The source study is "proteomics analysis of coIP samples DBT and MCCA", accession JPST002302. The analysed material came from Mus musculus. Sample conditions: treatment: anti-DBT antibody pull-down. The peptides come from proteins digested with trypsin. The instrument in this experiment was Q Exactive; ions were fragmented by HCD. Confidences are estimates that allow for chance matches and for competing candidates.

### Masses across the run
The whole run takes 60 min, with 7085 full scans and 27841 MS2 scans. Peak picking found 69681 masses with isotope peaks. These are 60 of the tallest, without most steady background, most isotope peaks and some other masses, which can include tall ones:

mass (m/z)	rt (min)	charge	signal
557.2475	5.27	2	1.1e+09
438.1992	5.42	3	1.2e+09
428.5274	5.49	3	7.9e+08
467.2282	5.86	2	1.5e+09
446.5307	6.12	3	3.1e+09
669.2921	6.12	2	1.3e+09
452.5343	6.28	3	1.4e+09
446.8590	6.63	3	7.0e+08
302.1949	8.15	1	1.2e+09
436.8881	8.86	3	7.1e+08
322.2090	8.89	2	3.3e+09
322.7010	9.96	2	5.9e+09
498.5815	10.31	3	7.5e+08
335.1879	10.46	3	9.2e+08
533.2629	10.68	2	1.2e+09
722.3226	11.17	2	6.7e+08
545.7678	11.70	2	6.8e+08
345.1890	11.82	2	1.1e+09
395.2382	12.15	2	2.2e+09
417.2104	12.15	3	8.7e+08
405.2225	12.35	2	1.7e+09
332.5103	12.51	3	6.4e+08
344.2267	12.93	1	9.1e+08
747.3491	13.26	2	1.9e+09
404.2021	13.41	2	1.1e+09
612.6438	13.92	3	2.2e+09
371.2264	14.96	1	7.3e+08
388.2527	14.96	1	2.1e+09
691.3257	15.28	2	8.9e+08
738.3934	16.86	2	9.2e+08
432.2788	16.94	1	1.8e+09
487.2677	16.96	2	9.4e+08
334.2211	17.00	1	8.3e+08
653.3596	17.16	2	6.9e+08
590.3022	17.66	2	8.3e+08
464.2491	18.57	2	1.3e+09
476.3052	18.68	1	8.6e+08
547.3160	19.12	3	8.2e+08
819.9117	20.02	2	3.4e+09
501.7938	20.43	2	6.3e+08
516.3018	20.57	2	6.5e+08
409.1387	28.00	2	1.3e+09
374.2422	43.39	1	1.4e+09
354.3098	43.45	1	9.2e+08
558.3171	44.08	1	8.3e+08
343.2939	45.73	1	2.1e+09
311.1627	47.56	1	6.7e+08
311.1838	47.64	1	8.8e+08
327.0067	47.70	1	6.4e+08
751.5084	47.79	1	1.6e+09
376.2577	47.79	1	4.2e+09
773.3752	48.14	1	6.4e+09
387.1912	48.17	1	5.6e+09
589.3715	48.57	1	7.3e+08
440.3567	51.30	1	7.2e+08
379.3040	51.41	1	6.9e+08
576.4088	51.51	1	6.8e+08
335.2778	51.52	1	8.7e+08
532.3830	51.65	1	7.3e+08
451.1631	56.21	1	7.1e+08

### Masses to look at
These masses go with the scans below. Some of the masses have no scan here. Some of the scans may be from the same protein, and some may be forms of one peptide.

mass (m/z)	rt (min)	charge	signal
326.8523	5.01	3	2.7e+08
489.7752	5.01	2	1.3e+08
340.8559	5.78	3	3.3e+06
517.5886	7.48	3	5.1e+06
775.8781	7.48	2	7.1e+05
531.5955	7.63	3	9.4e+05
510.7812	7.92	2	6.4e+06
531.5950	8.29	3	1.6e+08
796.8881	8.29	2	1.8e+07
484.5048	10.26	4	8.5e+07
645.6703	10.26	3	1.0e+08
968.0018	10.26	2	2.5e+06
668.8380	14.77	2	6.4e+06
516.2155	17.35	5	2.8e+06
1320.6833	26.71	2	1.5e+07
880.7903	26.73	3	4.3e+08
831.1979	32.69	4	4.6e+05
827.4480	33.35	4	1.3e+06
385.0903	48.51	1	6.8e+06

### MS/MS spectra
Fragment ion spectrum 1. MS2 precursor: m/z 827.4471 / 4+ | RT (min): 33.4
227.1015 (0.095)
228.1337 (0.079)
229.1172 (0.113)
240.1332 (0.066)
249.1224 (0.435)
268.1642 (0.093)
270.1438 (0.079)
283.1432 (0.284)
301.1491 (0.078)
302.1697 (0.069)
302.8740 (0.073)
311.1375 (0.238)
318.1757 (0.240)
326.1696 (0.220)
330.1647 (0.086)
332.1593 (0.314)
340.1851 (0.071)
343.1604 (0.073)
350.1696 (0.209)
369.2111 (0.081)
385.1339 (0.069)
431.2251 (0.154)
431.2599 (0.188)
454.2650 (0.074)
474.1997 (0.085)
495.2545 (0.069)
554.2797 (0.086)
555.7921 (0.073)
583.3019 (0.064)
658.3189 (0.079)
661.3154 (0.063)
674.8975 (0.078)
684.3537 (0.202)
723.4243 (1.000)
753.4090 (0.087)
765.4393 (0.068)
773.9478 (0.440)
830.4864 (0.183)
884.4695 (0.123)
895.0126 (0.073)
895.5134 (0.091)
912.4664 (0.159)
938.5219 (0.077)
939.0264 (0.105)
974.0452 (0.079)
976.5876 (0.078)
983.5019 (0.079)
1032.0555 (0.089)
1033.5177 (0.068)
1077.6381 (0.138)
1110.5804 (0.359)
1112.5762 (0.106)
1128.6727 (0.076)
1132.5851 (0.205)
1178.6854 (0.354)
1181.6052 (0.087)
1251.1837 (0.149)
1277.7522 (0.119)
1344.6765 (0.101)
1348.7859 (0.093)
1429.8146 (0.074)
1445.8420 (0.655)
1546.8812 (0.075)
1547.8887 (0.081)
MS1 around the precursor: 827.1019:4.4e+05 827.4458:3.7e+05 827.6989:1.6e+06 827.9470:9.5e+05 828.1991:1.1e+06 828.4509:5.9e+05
Peak identities:
- 227.10: internal PE
- 228.13: internal IN
- 229.12: internal EV
- 249.12: b(2)+
- 268.16: internal PAV
- 270.14: internal TPA
- 301.15: y(3)-NH3+
- 302.17: internal TVT
- 318.18: y(3)+
- 326.17: internal PEV
- 330.16: internal VTE
- 332.16: b(3)-H2O+
- 350.17: b(3)+
- 369.21: internal TPAV
- 431.23: b(4)-H2O+
- 431.26: y(4)+
- 454.27: internal KPEV
- 554.28: internal PEVID
- 661.32: b(6)-H2O+
- 674.90: y(12)++
- 723.42: y(13)++
- 765.44: y(14)-NH3++
- 773.95: y(14)++
- 830.49: y(15)++
- 895.01: y(16)++
- 895.51: y(16)++ isotope
- 938.52: y(17)++
- 939.03: y(17)++ isotope
- 974.05: y(18)++
- 976.59: y(8)+
- 1033.52: b(9)+
- 1077.64: y(9)+
- 1132.59: b(10)+
- 1178.69: y(10)+
- 1277.75: y(11)+
- 1348.79: y(12)+
- 1445.84: y(13)+
- 1546.88: y(14)+
- 1547.89: y(14)+ isotope
Interpretation: TFTVTEKPEVIDASELTPAVTTYK[Acetyl]LVINGK
ID confidence: very strong, 99%

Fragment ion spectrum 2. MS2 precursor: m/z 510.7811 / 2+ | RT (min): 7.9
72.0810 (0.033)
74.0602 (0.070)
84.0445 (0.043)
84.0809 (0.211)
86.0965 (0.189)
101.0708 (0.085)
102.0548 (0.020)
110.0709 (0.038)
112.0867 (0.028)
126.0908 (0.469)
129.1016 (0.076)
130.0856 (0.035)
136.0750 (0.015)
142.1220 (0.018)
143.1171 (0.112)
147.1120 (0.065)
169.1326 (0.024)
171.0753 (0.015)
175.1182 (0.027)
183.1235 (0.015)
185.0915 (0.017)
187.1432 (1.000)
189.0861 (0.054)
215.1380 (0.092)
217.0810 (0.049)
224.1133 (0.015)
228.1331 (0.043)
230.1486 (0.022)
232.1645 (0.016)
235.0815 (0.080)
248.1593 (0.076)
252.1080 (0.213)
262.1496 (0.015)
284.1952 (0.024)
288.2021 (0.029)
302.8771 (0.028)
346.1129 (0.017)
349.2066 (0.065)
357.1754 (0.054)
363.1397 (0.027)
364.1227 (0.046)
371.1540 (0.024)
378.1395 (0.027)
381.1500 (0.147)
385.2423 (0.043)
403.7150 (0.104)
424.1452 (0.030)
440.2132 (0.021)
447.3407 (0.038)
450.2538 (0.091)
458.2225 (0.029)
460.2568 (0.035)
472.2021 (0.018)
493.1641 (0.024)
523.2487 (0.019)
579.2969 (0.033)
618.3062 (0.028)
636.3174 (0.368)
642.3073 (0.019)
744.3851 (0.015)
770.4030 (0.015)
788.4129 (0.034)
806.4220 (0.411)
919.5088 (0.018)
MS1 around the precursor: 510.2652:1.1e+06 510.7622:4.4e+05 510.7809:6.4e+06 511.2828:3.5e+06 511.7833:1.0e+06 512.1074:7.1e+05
Peak identities:
- 74.06: a(1)+
- 84.04: immonium E-H2O
- 84.08: immonium K-NH3
- 86.10: immonium L/I
- 102.05: immonium E
- 126.09: immonium K(ac)-NH3
- 129.10: y(1)-H2O+
- 130.09: y(1)-NH3+
- 143.12: immonium K(ac)
- 147.11: y(1)+
- 187.14: a(2)+
- 215.14: b(2)+
- 228.13: internal K[Acetyl]G
- 230.15: y(2)-H2O+
- 248.16: y(2)+
- 284.20: internal LK[Acetyl]
- 349.21: y(3)+
- 357.18: internal K[Acetyl]GE
- 385.24: b(3)+
- 403.72: y(7)++
- 450.25: y(4)+
- 458.22: internal K[Acetyl]GET
- 460.26: y(8)++
- 579.30: y(5)+
- 618.31: y(6)-H2O+
- 636.32: y(6)+
- 788.41: y(7)-H2O+
- 806.42: y(7)+
- 919.51: y(8)+
Interpretation: TLK[Acetyl]GETTTK
ID confidence: very strong, 99%

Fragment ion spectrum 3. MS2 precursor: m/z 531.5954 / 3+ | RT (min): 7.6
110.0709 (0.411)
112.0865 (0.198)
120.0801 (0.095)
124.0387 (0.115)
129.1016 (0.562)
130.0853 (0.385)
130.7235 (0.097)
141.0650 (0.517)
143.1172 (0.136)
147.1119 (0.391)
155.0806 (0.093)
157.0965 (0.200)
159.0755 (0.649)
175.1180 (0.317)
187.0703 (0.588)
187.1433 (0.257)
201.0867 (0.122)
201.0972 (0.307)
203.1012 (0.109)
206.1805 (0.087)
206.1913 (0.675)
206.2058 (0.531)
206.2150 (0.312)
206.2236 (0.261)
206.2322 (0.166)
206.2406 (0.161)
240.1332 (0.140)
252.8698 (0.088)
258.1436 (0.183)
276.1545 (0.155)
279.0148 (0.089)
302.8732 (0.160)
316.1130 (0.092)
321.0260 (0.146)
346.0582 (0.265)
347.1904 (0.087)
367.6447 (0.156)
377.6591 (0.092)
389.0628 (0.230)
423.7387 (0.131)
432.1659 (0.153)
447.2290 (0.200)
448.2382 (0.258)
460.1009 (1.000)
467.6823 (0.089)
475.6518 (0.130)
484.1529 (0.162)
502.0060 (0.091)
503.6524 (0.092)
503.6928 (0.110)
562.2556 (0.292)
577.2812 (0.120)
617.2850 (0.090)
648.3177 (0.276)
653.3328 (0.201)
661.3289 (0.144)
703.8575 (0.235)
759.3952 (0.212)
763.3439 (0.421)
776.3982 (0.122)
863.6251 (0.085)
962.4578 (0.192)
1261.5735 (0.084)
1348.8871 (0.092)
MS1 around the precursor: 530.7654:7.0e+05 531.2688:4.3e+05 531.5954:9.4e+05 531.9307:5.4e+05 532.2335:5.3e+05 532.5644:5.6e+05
Peak identities:
- 129.10: y(1)-H2O+
- 130.09: y(1)-NH3+
- 143.12: immonium K(ac)
- 147.11: y(1)+
- 159.08: a(2)+
- 187.07: b(2)+
- 258.14: y(2)-H2O+
- 276.15: y(2)+
- 316.11: internal DAE
- 347.19: y(3)+
- 448.24: y(4)+
- 577.28: y(5)+
- 648.32: y(6)+
- 653.33: y(12)++
- 703.86: y(13)++
- 763.34: y(7)+
Interpretation: GETTTK[Acetyl]AVDAETAEK
ID confidence: strong, 85%

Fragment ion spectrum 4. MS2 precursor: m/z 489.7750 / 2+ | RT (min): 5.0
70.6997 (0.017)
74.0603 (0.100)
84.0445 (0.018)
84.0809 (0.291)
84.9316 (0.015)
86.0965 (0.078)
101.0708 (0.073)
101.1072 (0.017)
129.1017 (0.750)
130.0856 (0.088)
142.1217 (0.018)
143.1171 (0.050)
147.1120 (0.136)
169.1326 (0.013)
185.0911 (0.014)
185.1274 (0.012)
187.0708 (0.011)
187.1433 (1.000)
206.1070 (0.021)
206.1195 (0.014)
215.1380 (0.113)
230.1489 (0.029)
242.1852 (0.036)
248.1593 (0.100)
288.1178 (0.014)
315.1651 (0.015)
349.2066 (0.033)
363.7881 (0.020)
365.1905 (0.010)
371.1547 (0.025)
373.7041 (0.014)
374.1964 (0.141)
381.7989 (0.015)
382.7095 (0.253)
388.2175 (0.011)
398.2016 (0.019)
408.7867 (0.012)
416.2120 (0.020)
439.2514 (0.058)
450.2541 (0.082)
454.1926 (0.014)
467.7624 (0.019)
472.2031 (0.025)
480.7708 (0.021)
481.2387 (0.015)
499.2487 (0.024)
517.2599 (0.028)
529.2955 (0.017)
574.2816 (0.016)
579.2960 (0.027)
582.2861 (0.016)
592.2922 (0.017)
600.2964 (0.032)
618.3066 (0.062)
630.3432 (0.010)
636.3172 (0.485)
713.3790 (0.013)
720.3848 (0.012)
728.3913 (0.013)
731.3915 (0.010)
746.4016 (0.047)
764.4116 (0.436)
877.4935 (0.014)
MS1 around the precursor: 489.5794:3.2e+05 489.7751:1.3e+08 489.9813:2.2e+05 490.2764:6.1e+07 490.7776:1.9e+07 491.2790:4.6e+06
Against scan 2, this peptide measures about 42.01 Da lighter. The peaks in common include scan 2's b(2)+, y(1)+, y(2)+, y(3)+, y(4)+, y(5)+ and y(6)+. Moved by the same mass, divided by the ion's charge: scan 2's y(7)+ to 764.41, y(7)++ to 382.71, y(8)+ to 877.49, y(8)++ to 439.25.
Peak identities:
- 74.06: a(1)+
- 84.04: immonium E-H2O
- 84.08: immonium K-NH3
- 86.10: immonium L/I
- 101.11: immonium K
- 129.10: y(1)-H2O+
- 130.09: y(1)-NH3+
- 147.11: y(1)+
- 187.07: internal GE
- 187.14: a(2)+
- 215.14: b(2)+
- 230.15: y(2)-H2O+
- 242.19: internal LK
- 248.16: y(2)+
- 288.12: internal GET
- 315.17: internal KGE
- 349.21: y(3)+
- 373.70: y(7)-H2O++
- 374.20: y(7)-NH3++
- 382.71: y(7)++
- 416.21: internal KGET
- 439.25: y(8)++
- 450.25: y(4)+
- 480.77: parent-H2O++
- 529.30: b(5)+
- 579.30: y(5)+
- 618.31: y(6)-H2O+
- 630.34: b(6)+
- 636.32: y(6)+
- 713.38: b(7)-H2O+
- 731.39: b(7)+
- 746.40: y(7)-H2O+
- 764.41: y(7)+
- 877.49: y(8)+
Interpretation: TLKGETTTK
ID confidence: very strong, 99%

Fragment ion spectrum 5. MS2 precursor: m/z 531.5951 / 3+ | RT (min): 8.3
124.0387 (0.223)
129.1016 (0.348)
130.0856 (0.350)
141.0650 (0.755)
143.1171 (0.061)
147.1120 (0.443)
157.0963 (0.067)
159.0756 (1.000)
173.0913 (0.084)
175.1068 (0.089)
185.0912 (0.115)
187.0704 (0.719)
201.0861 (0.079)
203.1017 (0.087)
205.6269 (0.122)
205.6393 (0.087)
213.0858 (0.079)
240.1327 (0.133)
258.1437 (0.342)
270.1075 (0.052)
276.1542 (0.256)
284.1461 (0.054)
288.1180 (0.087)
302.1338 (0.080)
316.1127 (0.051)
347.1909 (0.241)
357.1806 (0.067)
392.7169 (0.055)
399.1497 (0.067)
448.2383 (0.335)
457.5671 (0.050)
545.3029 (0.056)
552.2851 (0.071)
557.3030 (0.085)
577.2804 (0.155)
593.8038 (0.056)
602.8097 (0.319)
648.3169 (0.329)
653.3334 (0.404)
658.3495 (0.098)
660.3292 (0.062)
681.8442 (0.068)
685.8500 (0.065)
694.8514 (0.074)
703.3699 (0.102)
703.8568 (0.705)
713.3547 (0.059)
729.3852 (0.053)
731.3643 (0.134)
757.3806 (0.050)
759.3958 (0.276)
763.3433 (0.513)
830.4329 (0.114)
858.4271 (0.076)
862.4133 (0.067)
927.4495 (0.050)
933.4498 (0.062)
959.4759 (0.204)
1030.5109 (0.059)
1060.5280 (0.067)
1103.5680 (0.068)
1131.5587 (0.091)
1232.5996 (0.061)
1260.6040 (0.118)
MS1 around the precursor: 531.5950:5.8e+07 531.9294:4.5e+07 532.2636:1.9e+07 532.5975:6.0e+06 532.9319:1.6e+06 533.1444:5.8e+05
The same precursor as scan 3. Recurring here: that scan's y(2)+, y(3)+, y(4)+, y(5)+, y(6)+, y(7)+, y(12)++ and y(13)++.
Peak identities:
- 129.10: y(1)-H2O+
- 130.09: y(1)-NH3+
- 143.12: immonium K(ac)
- 147.11: y(1)+
- 159.08: a(2)+
- 173.09: internal TA
- 175.11: internal TT-CO
- 185.09: internal TT-H2O
- 187.07: b(2)+
- 201.09: internal AE
- 203.10: internal TT
- 258.14: y(2)-H2O+
- 270.11: b(3)-H2O+
- 276.15: y(2)+
- 288.12: b(3)+
- 302.13: internal AET
- 316.11: internal DAE
- 347.19: y(3)+
- 357.18: b(7)-H2O++
- 448.24: y(4)+
- 552.29: y(10)++
- 577.28: y(5)+
- 593.80: y(11)-H2O++
- 602.81: y(11)++
- 648.32: y(6)+
- 653.33: y(12)++
- 694.85: y(13)-H2O++
- 703.86: y(13)++
- 713.35: b(7)-H2O+
- 731.36: b(7)+
- 763.34: y(7)+
- 830.43: b(8)+
- 862.41: y(8)+
- 927.45: b(9)-H2O+
- 933.45: y(9)+
- 1103.57: y(10)+
Interpretation: GETTTK[Acetyl]AVDAETAEK
ID confidence: strong, 90%

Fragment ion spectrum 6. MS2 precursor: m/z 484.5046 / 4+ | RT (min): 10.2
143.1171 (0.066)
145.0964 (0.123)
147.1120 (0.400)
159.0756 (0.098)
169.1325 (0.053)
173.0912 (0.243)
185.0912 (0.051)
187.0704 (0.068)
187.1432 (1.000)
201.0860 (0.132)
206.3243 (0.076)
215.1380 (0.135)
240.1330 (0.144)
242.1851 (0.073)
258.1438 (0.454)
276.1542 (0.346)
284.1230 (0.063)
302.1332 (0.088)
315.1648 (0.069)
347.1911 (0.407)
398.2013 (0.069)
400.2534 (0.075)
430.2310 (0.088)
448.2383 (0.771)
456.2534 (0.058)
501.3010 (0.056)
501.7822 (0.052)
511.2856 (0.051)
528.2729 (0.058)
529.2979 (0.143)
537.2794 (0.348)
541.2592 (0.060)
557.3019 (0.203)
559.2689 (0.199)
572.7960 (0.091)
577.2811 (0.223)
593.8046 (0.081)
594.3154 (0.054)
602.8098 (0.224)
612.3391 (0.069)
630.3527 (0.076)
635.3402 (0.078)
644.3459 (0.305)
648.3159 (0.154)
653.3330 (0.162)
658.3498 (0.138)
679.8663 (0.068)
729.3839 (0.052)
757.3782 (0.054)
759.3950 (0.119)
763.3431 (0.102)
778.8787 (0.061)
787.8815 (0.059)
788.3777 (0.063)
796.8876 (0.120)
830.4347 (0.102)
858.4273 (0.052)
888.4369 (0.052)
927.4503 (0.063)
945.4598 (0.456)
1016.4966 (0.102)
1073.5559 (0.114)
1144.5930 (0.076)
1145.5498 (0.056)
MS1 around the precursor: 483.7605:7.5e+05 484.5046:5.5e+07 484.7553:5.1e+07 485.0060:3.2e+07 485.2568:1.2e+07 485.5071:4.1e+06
Compared with scan 3, this peptide measures about 342.22 Da heavier. The peaks in common include scan 3's y(1)+, y(2)+, y(3)+, y(4)+, y(5)+, y(6)+, y(7)+ and y(12)++. Moved by the same mass: that scan's b(2)+ to 529.30 (b(5)+ here).
Peak identities:
- 143.12: immonium K(ac)
- 145.10: internal TA-CO
- 147.11: y(1)+
- 159.08: internal GE-CO
- 173.09: internal TA
- 187.07: internal GE
- 187.14: a(2)+
- 201.09: internal AE
- 215.14: b(2)+
- 242.19: internal LK
- 258.14: y(2)-H2O+
- 276.15: y(2)+
- 284.12: internal AET-H2O
- 302.13: internal AET
- 315.16: internal KGE
- 347.19: y(3)+
- 400.25: b(4)+
- 430.23: y(4)-H2O+
- 448.24: y(4)+
- 501.30: a(5)+
- 501.78: b(9)++
- 511.29: b(5)-H2O+
- 529.30: b(5)+
- 559.27: y(5)-H2O+
- 577.28: y(5)+
- 593.80: y(11)-H2O++
- 602.81: y(11)++
- 612.34: b(6)-H2O+
- 630.35: b(6)+
- 635.34: b(12)-H2O++
- 644.35: b(12)++
- 648.32: y(6)+
- 653.33: y(12)++
- 679.87: b(13)++
- 763.34: y(7)+
- 787.88: y(15)-H2O++
- 788.38: y(15)-NH3++
- 796.89: y(15)++
- 830.43: b(16)++
Interpretation: TLKGETTTK[Acetyl]AVDAETAEK
ID confidence: strong, 90%

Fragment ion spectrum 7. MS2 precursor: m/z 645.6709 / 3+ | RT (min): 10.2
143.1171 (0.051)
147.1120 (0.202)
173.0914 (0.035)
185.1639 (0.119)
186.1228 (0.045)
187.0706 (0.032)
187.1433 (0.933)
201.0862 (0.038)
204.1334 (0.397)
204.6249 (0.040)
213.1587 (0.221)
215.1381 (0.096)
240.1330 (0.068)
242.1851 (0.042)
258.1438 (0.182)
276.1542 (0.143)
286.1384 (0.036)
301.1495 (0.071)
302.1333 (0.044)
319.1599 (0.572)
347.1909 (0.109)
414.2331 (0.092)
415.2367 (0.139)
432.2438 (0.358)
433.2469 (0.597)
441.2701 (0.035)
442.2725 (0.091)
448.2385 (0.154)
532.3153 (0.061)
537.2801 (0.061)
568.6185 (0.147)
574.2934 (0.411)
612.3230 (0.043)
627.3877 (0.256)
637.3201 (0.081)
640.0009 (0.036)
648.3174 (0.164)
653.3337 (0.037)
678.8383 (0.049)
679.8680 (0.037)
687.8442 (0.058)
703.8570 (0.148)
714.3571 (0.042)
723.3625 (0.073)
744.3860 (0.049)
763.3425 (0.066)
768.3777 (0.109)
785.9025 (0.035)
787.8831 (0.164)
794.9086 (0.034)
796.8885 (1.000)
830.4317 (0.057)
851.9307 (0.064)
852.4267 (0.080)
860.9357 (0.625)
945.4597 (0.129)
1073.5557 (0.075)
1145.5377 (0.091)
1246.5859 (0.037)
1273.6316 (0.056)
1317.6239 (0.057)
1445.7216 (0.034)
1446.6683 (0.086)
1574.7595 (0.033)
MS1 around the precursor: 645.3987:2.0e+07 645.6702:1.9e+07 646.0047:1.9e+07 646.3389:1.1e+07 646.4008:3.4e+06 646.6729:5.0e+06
Peak identities:
- 143.12: immonium K(ac)
- 147.11: y(1)+
- 187.14: a(2)+
- 215.14: b(2)+
- 258.14: y(2)-H2O+
- 276.15: y(2)+
- 286.14: internal AVD
- 302.13: internal AET
- 347.19: y(3)+
- 414.23: internal KAVD
- 432.24: internal TTTK
- 448.24: y(4)+
- 574.29: y(16)+++
- 648.32: y(6)+
- 679.87: b(13)++
- 744.39: b(14)++
- 763.34: y(7)+
- 785.90: b(15)-H2O++
- 794.91: b(15)++
- 830.43: b(16)++
- 851.93: y(16)-H2O++
- 852.43: y(16)-NH3++
- 860.94: y(16)++
Interpretation: TLK[Acetyl]GETTTKAVDAETAEK
ID confidence: weak, 50%
Close rivals: TLKGETTTK[Acetyl]AVDAETAEK [weak, 40%]
The peaks do not settle the modification site.

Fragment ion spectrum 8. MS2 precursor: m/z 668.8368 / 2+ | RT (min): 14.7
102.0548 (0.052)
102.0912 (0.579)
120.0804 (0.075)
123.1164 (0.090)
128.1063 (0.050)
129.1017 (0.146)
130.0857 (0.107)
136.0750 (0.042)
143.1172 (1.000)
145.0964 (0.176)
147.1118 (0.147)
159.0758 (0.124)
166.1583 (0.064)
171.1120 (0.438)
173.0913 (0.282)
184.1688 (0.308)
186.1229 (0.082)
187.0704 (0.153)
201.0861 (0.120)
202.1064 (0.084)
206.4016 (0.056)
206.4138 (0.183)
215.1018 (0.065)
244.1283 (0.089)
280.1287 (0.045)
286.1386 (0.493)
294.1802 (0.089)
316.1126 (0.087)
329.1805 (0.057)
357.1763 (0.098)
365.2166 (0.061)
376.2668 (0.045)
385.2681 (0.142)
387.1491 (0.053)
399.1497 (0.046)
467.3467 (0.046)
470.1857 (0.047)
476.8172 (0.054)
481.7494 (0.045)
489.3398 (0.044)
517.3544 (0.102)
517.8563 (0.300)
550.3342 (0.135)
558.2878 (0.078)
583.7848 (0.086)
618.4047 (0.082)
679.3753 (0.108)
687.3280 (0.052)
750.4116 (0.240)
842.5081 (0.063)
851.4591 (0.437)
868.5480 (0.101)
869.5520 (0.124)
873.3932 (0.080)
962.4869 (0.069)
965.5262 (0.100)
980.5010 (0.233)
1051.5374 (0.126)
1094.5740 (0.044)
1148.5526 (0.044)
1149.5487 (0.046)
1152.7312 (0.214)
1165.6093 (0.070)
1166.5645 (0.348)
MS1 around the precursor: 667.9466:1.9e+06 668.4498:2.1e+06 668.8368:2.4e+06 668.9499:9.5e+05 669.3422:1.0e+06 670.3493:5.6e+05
Peak identities:
- 102.05: immonium E
- 120.08: immonium F
- 129.10: y(1)-H2O+
- 130.09: y(1)-NH3+
- 143.12: a(2)+
- 145.10: internal TA-CO
- 147.11: y(1)+
- 159.08: internal DA-CO
- 171.11: b(2)+
- 173.09: internal TA
- 187.07: internal DA
- 201.09: internal AE
- 215.10: internal VD
- 286.14: b(3)+
- 294.18: y(2)+
- 316.11: internal DAE
- 329.18: a(4)+
- 357.18: b(4)+
- 365.22: y(3)+
- 481.75: y(8)-H2O++
- 550.33: y(4)+
- 583.78: y(10)++
- 679.38: y(5)+
- 750.41: y(6)+
- 851.46: y(7)+
- 962.49: y(8)-H2O+
- 980.50: y(8)+
- 1051.54: y(9)+
- 1148.55: y(10)-H2O+
- 1149.55: y(10)-H2O+ isotope
- 1166.56: y(10)+
Interpretation: AVDAETAEK[Carbamidomethyl]AFK
ID confidence: moderate, 75%

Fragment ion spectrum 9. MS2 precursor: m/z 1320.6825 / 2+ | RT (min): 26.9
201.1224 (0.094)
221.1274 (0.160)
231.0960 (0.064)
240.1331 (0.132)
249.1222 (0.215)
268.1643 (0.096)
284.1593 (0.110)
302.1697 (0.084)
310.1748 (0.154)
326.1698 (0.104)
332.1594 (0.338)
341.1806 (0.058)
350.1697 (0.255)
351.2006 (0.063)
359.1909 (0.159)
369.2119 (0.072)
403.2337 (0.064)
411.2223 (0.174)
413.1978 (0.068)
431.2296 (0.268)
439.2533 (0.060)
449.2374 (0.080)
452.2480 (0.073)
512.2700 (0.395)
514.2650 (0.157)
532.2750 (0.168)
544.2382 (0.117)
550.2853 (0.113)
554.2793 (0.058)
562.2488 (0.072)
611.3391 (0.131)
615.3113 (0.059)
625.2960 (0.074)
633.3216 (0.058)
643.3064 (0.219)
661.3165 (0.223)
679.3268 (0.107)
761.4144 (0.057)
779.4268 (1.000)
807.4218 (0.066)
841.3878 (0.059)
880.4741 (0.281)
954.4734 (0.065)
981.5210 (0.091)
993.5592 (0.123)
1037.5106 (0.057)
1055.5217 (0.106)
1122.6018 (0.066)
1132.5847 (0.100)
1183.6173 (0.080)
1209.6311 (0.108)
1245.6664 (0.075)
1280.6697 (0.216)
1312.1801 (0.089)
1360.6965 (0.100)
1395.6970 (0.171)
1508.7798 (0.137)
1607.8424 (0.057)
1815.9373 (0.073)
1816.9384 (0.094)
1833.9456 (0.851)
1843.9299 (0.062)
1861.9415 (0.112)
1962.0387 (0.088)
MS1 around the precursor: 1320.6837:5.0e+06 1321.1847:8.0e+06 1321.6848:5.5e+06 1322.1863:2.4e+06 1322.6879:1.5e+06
Relative to scan 1, the neutral mass is about 666.41 Da lighter. Recurring here: scan 1's b(2)+, b(3)+ and b(10)+. Shifted by that mass: scan 1's y(8)+ to 310.17 (y(2)+ here), y(9)+ to 411.22 (y(3)+ here), y(10)+ to 512.27 (y(4)+ here), y(11)+ to 611.34 (y(5)+ here), y(13)+ to 779.43 (y(7)+ here).
Peak identities:
- 201.12: internal TV
- 221.13: a(2)+
- 231.10: internal TE
- 249.12: b(2)+
- 268.16: internal PAV
- 284.16: internal TVT-H2O
- 302.17: internal TVT
- 310.17: y(2)+
- 326.17: internal PEV
- 332.16: b(3)-H2O+
- 341.18: internal TEK-H2O
- 350.17: b(3)+
- 359.19: internal TEK
- 369.21: internal TPAV
- 411.22: y(3)+
- 431.23: b(4)-H2O+
- 439.25: internal PEVI
- 449.24: b(4)+
- 512.27: y(4)+
- 532.28: b(5)-H2O+
- 550.29: b(5)+
- 554.28: internal PEVID
- 611.34: y(5)+
- 633.32: internal PAVTTY
- 661.32: b(6)-H2O+
- 679.33: b(6)+
- 761.41: y(7)-H2O+
- 779.43: y(7)+
- 807.42: b(7)+
- 880.47: y(8)+
- 981.52: y(18)++
- 993.56: y(9)+
- 1122.60: y(10)+
- 1132.58: b(10)+
- 1209.63: y(11)+
- 1245.67: b(11)+
- 1280.67: y(12)+
- 1312.18: parent-NH3++
- 1360.70: b(12)+
- 1395.70: y(13)+
- 1508.78: y(14)+
- 1607.84: y(15)+
- 1815.94: y(17)-H2O+
- 1816.94: y(17)-H2O+ isotope
- 1833.95: y(17)+
- 1843.93: b(17)-H2O+
- 1861.94: b(17)+
- 1962.04: y(18)+
Interpretation: TFTVTEKPEVIDASELTPAVTTYK
ID confidence: very strong, 99%

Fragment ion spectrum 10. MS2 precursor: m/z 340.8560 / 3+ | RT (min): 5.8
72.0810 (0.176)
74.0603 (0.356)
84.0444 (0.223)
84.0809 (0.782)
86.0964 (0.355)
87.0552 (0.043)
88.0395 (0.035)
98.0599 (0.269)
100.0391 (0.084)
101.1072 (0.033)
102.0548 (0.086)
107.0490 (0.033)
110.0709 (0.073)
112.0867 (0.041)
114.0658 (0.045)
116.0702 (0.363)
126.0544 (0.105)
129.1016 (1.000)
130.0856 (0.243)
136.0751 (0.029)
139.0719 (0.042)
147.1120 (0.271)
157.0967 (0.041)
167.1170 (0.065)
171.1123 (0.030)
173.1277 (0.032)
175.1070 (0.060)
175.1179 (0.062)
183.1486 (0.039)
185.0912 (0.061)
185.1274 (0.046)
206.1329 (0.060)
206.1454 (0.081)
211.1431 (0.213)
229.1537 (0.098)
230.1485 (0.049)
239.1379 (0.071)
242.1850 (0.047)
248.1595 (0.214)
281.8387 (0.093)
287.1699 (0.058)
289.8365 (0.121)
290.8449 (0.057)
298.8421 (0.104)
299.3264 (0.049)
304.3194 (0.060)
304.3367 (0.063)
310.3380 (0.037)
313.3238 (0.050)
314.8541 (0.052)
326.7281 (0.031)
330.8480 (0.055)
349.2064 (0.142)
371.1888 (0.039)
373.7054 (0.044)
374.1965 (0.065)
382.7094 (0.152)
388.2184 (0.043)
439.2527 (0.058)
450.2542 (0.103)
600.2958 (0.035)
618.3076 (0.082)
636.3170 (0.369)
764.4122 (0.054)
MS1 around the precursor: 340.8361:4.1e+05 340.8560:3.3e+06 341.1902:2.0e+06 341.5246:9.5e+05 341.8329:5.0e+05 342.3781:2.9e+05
Same neutral mass as scan 2, at another charge, but 2 min earlier. A modification may sit on another residue here, which would move the fragments between the two sites. Recurring here: that scan's y(1)+, y(2)+, y(3)+, y(4)+ and y(6)+.
Peak identities:
- 74.06: y(1)++
- 84.04: immonium E-H2O
- 84.08: immonium K-NH3
- 86.10: immonium L/I
- 101.11: immonium K
- 102.05: immonium E
- 116.07: a(1)+
- 129.10: y(1)-H2O+
- 130.09: y(1)-NH3+
- 147.11: y(1)+
- 175.11: y(3)++
- 229.15: a(2)+
- 230.15: y(2)-H2O+
- 239.14: b(2)-H2O+
- 248.16: y(2)+
- 349.21: y(3)+
- 373.71: y(7)-H2O++
- 374.20: y(7)-NH3++
- 382.71: y(7)++
- 439.25: y(8)++
- 450.25: y(4)+
- 618.31: y(6)-H2O+
- 636.32: y(6)+
- 764.41: y(7)+
Interpretation: [Acetyl]-TLKGETTTK
ID confidence: very strong, 99%

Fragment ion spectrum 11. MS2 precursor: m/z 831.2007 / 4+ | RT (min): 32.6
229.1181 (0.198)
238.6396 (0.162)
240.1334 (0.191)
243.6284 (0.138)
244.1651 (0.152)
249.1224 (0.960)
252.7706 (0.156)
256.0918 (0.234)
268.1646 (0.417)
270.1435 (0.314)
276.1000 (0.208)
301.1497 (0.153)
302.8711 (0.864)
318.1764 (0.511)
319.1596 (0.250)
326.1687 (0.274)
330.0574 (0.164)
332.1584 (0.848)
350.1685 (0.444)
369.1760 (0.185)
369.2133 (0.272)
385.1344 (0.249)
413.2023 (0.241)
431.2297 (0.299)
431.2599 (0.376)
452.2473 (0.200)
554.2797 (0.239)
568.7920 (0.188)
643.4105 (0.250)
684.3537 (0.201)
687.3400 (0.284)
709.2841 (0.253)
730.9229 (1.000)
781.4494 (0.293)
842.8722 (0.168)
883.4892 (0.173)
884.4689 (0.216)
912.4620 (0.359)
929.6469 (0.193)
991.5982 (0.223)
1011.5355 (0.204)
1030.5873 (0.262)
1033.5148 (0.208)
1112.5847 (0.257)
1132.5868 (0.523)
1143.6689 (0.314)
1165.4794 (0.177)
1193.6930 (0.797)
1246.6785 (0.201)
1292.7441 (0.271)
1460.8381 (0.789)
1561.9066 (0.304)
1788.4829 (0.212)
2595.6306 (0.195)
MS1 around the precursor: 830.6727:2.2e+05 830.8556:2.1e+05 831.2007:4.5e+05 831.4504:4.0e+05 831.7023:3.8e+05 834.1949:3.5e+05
Peak identities:
- 229.12: internal EV
- 249.12: b(2)+
- 268.16: internal PAV
- 270.14: internal TPA
- 301.15: y(3)-NH3+
- 318.18: y(3)+
- 326.17: internal PEV
- 332.16: b(3)-H2O+
- 350.17: b(3)+
- 369.21: internal TPAV
- 431.23: b(4)-H2O+
- 431.26: y(4)+
- 554.28: internal PEVID
- 643.41: y(6)+
- 730.92: y(13)++
- 781.45: y(14)++
- 991.60: y(8)+
- 1033.51: b(9)+
- 1132.59: b(10)+
- 1193.69: y(10)+
- 1292.74: y(11)+
- 1460.84: y(13)+
- 1561.91: y(14)+
Interpretation: TFTVTEKPEVIDASELTPAVTTYK[Carbamidomethyl]LVINGK
ID confidence: weak, 40%

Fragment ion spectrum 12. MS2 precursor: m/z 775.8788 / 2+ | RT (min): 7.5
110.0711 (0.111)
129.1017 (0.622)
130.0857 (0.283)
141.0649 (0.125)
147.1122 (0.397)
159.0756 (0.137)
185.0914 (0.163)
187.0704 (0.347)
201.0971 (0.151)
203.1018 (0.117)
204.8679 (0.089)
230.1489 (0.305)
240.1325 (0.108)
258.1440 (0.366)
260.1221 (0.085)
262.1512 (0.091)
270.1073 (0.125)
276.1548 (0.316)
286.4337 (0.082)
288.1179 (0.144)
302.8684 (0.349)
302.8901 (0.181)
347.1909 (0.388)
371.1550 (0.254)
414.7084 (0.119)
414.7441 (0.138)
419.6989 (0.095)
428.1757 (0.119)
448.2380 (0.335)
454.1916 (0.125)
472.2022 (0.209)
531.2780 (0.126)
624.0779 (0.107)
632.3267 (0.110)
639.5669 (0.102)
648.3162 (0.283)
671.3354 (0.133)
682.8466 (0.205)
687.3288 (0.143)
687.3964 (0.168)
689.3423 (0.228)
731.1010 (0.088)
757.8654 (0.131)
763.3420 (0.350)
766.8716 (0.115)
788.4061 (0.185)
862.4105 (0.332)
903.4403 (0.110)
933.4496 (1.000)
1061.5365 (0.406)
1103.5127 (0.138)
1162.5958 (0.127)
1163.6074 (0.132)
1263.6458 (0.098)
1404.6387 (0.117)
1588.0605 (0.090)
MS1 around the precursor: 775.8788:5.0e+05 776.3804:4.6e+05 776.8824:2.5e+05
Compared with scan 5, the neutral mass is about 42.02 Da lighter. Shared peaks include that scan's y(1)+, y(2)+, y(3)+, y(4)+, y(6)+, y(7)+, y(8)+ and y(9)+. Moved by the same mass, divided by the ion's charge: scan 5's b(7)+ to 689.34, b(8)+ to 788.41, y(10)+ to 1061.54, y(10)++ to 531.28, y(12)++ to 632.33.
Peak identities:
- 129.10: y(1)-H2O+
- 130.09: y(1)-NH3+
- 147.11: y(1)+
- 159.08: a(2)+
- 185.09: internal TT-H2O
- 187.07: b(2)+
- 203.10: internal TT
- 230.15: internal TK
- 258.14: y(2)-H2O+
- 260.12: a(3)+
- 270.11: b(3)-H2O+
- 276.15: y(2)+
- 288.12: b(3)+
- 347.19: y(3)+
- 371.16: b(4)-H2O+
- 448.24: y(4)+
- 472.20: b(5)-H2O+
- 531.28: y(10)++
- 632.33: y(12)++
- 648.32: y(6)+
- 671.34: b(7)-H2O+
- 682.85: y(13)++
- 689.34: b(7)+
- 763.34: y(7)+
- 766.87: parent-H2O++
- 788.41: b(8)+
- 862.41: y(8)+
- 903.44: b(9)+
- 933.45: y(9)+
- 1061.54: y(10)+
- 1103.51: b(11)+
- 1162.60: y(11)+
- 1163.61: y(11)+ isotope
- 1263.65: y(12)+
- 1404.64: b(14)+
Interpretation: GETTTKAVDAETAEK
ID confidence: very strong, 99%

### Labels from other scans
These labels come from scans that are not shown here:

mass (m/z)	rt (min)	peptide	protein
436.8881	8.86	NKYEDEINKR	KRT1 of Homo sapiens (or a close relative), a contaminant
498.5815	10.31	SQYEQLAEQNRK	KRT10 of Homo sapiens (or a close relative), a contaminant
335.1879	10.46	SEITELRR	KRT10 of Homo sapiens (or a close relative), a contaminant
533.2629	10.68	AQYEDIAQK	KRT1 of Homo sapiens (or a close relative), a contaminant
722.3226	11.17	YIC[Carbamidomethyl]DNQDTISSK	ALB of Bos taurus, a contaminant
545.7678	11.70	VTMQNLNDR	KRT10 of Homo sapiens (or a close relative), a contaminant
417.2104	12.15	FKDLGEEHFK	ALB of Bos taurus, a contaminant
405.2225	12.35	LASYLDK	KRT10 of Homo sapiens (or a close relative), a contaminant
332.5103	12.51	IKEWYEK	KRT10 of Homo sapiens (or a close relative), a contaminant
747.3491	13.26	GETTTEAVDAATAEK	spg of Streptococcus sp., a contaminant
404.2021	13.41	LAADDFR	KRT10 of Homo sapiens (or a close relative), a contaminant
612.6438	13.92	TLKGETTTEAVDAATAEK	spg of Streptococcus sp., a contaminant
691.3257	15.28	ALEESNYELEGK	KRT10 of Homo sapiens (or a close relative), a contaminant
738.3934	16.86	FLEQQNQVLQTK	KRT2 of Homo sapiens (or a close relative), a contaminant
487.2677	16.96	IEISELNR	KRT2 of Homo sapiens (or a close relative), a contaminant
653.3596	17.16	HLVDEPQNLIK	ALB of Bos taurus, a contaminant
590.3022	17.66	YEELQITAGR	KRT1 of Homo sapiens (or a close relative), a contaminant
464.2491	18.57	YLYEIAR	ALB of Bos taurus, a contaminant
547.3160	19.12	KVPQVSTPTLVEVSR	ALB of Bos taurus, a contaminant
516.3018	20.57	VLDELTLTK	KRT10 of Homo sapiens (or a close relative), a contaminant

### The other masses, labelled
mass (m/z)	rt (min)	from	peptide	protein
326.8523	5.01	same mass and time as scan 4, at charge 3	TLKGETTTK	spg of Streptococcus sp., a contaminant
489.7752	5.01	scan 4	TLKGETTTK	spg of Streptococcus sp., a contaminant
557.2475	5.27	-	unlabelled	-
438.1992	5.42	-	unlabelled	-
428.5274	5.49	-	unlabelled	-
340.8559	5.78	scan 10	[Acetyl]-TLKGETTTK	spg of Streptococcus sp., a contaminant
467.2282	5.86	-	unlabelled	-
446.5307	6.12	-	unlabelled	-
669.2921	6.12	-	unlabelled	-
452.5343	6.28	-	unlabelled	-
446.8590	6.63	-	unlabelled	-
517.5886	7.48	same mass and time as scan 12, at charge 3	GETTTKAVDAETAEK	spg of Streptococcus sp., a contaminant
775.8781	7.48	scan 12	GETTTKAVDAETAEK	spg of Streptococcus sp., a contaminant
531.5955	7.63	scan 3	GETTTK[Acetyl]AVDAETAEK	spg of Streptococcus sp., a contaminant
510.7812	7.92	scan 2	TLK[Acetyl]GETTTK	spg of Streptococcus sp., a contaminant
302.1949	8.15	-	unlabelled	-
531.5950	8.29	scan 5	GETTTK[Acetyl]AVDAETAEK	spg of Streptococcus sp., a contaminant
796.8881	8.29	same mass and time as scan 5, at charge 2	GETTTK[Acetyl]AVDAETAEK	spg of Streptococcus sp., a contaminant
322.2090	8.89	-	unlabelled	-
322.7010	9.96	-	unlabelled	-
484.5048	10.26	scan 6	TLKGETTTK[Acetyl]AVDAETAEK	spg of Streptococcus sp., a contaminant
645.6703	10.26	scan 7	TLK[Acetyl]GETTTKAVDAETAEK (site uncertain)	spg of Streptococcus sp., a contaminant
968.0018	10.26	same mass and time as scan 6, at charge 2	TLKGETTTK[Acetyl]AVDAETAEK	spg of Streptococcus sp., a contaminant
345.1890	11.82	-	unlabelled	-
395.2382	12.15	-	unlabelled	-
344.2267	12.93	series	probably a PEG-type polymer or detergent, in a series with steps of C2H4O	-
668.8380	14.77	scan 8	AVDAETAEK[Carbamidomethyl]AFK (uncertain)	spg of Streptococcus sp., a contaminant, if the peptide is right
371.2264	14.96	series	probably a PEG-type polymer or detergent, in a series with steps of C2H4O	-
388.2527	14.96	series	probably a PEG-type polymer or detergent, in a series with steps of C2H4O	-
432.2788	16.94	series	probably a PEG-type polymer or detergent, in a series with steps of C2H4O	-
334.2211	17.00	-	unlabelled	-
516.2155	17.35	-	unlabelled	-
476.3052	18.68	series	probably a PEG-type polymer or detergent, in a series with steps of C2H4O	-
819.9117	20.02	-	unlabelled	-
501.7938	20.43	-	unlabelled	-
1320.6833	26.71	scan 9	TFTVTEKPEVIDASELTPAVTTYK	spg of Streptococcus sp., a contaminant
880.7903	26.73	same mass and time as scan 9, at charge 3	TFTVTEKPEVIDASELTPAVTTYK	spg of Streptococcus sp., a contaminant
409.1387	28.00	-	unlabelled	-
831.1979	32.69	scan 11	TFTVTEKPEVIDASELTPAVTTYK[Carbamidomethyl]LVINGK (only a guess)	spg of Streptococcus sp., a contaminant, if the peptide is right
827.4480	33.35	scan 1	TFTVTEKPEVIDASELTPAVTTYK[Acetyl]LVINGK	spg of Streptococcus sp., a contaminant
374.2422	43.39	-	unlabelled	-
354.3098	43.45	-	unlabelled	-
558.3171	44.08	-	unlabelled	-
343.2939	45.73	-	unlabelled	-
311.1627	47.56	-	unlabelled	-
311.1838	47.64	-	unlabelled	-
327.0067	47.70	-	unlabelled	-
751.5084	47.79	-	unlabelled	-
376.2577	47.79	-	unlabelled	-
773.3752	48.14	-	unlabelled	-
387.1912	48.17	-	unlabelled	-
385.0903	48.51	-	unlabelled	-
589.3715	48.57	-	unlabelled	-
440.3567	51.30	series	probably a PEG-type polymer or detergent, in a series with steps of C2H4O	-
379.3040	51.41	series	probably a PEG-type polymer or detergent, in a series with steps of C2H4O	-
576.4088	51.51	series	probably a PEG-type polymer or detergent, in a series with steps of C2H4O	-
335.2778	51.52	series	probably a PEG-type polymer or detergent, in a series with steps of C2H4O	-
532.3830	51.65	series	probably a PEG-type polymer or detergent, in a series with steps of C2H4O	-
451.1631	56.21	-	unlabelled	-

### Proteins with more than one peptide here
- Scans 1, 2, 3, 4, 5, 6, 7, 9, 10 and 12: 5 peptides of Immunoglobulin G-binding protein G (spg, P06654, Streptococcus sp.), a common contaminant. These scans cover residues 277-324 of its 448 residues. Scans 8 and 11 may belong here too.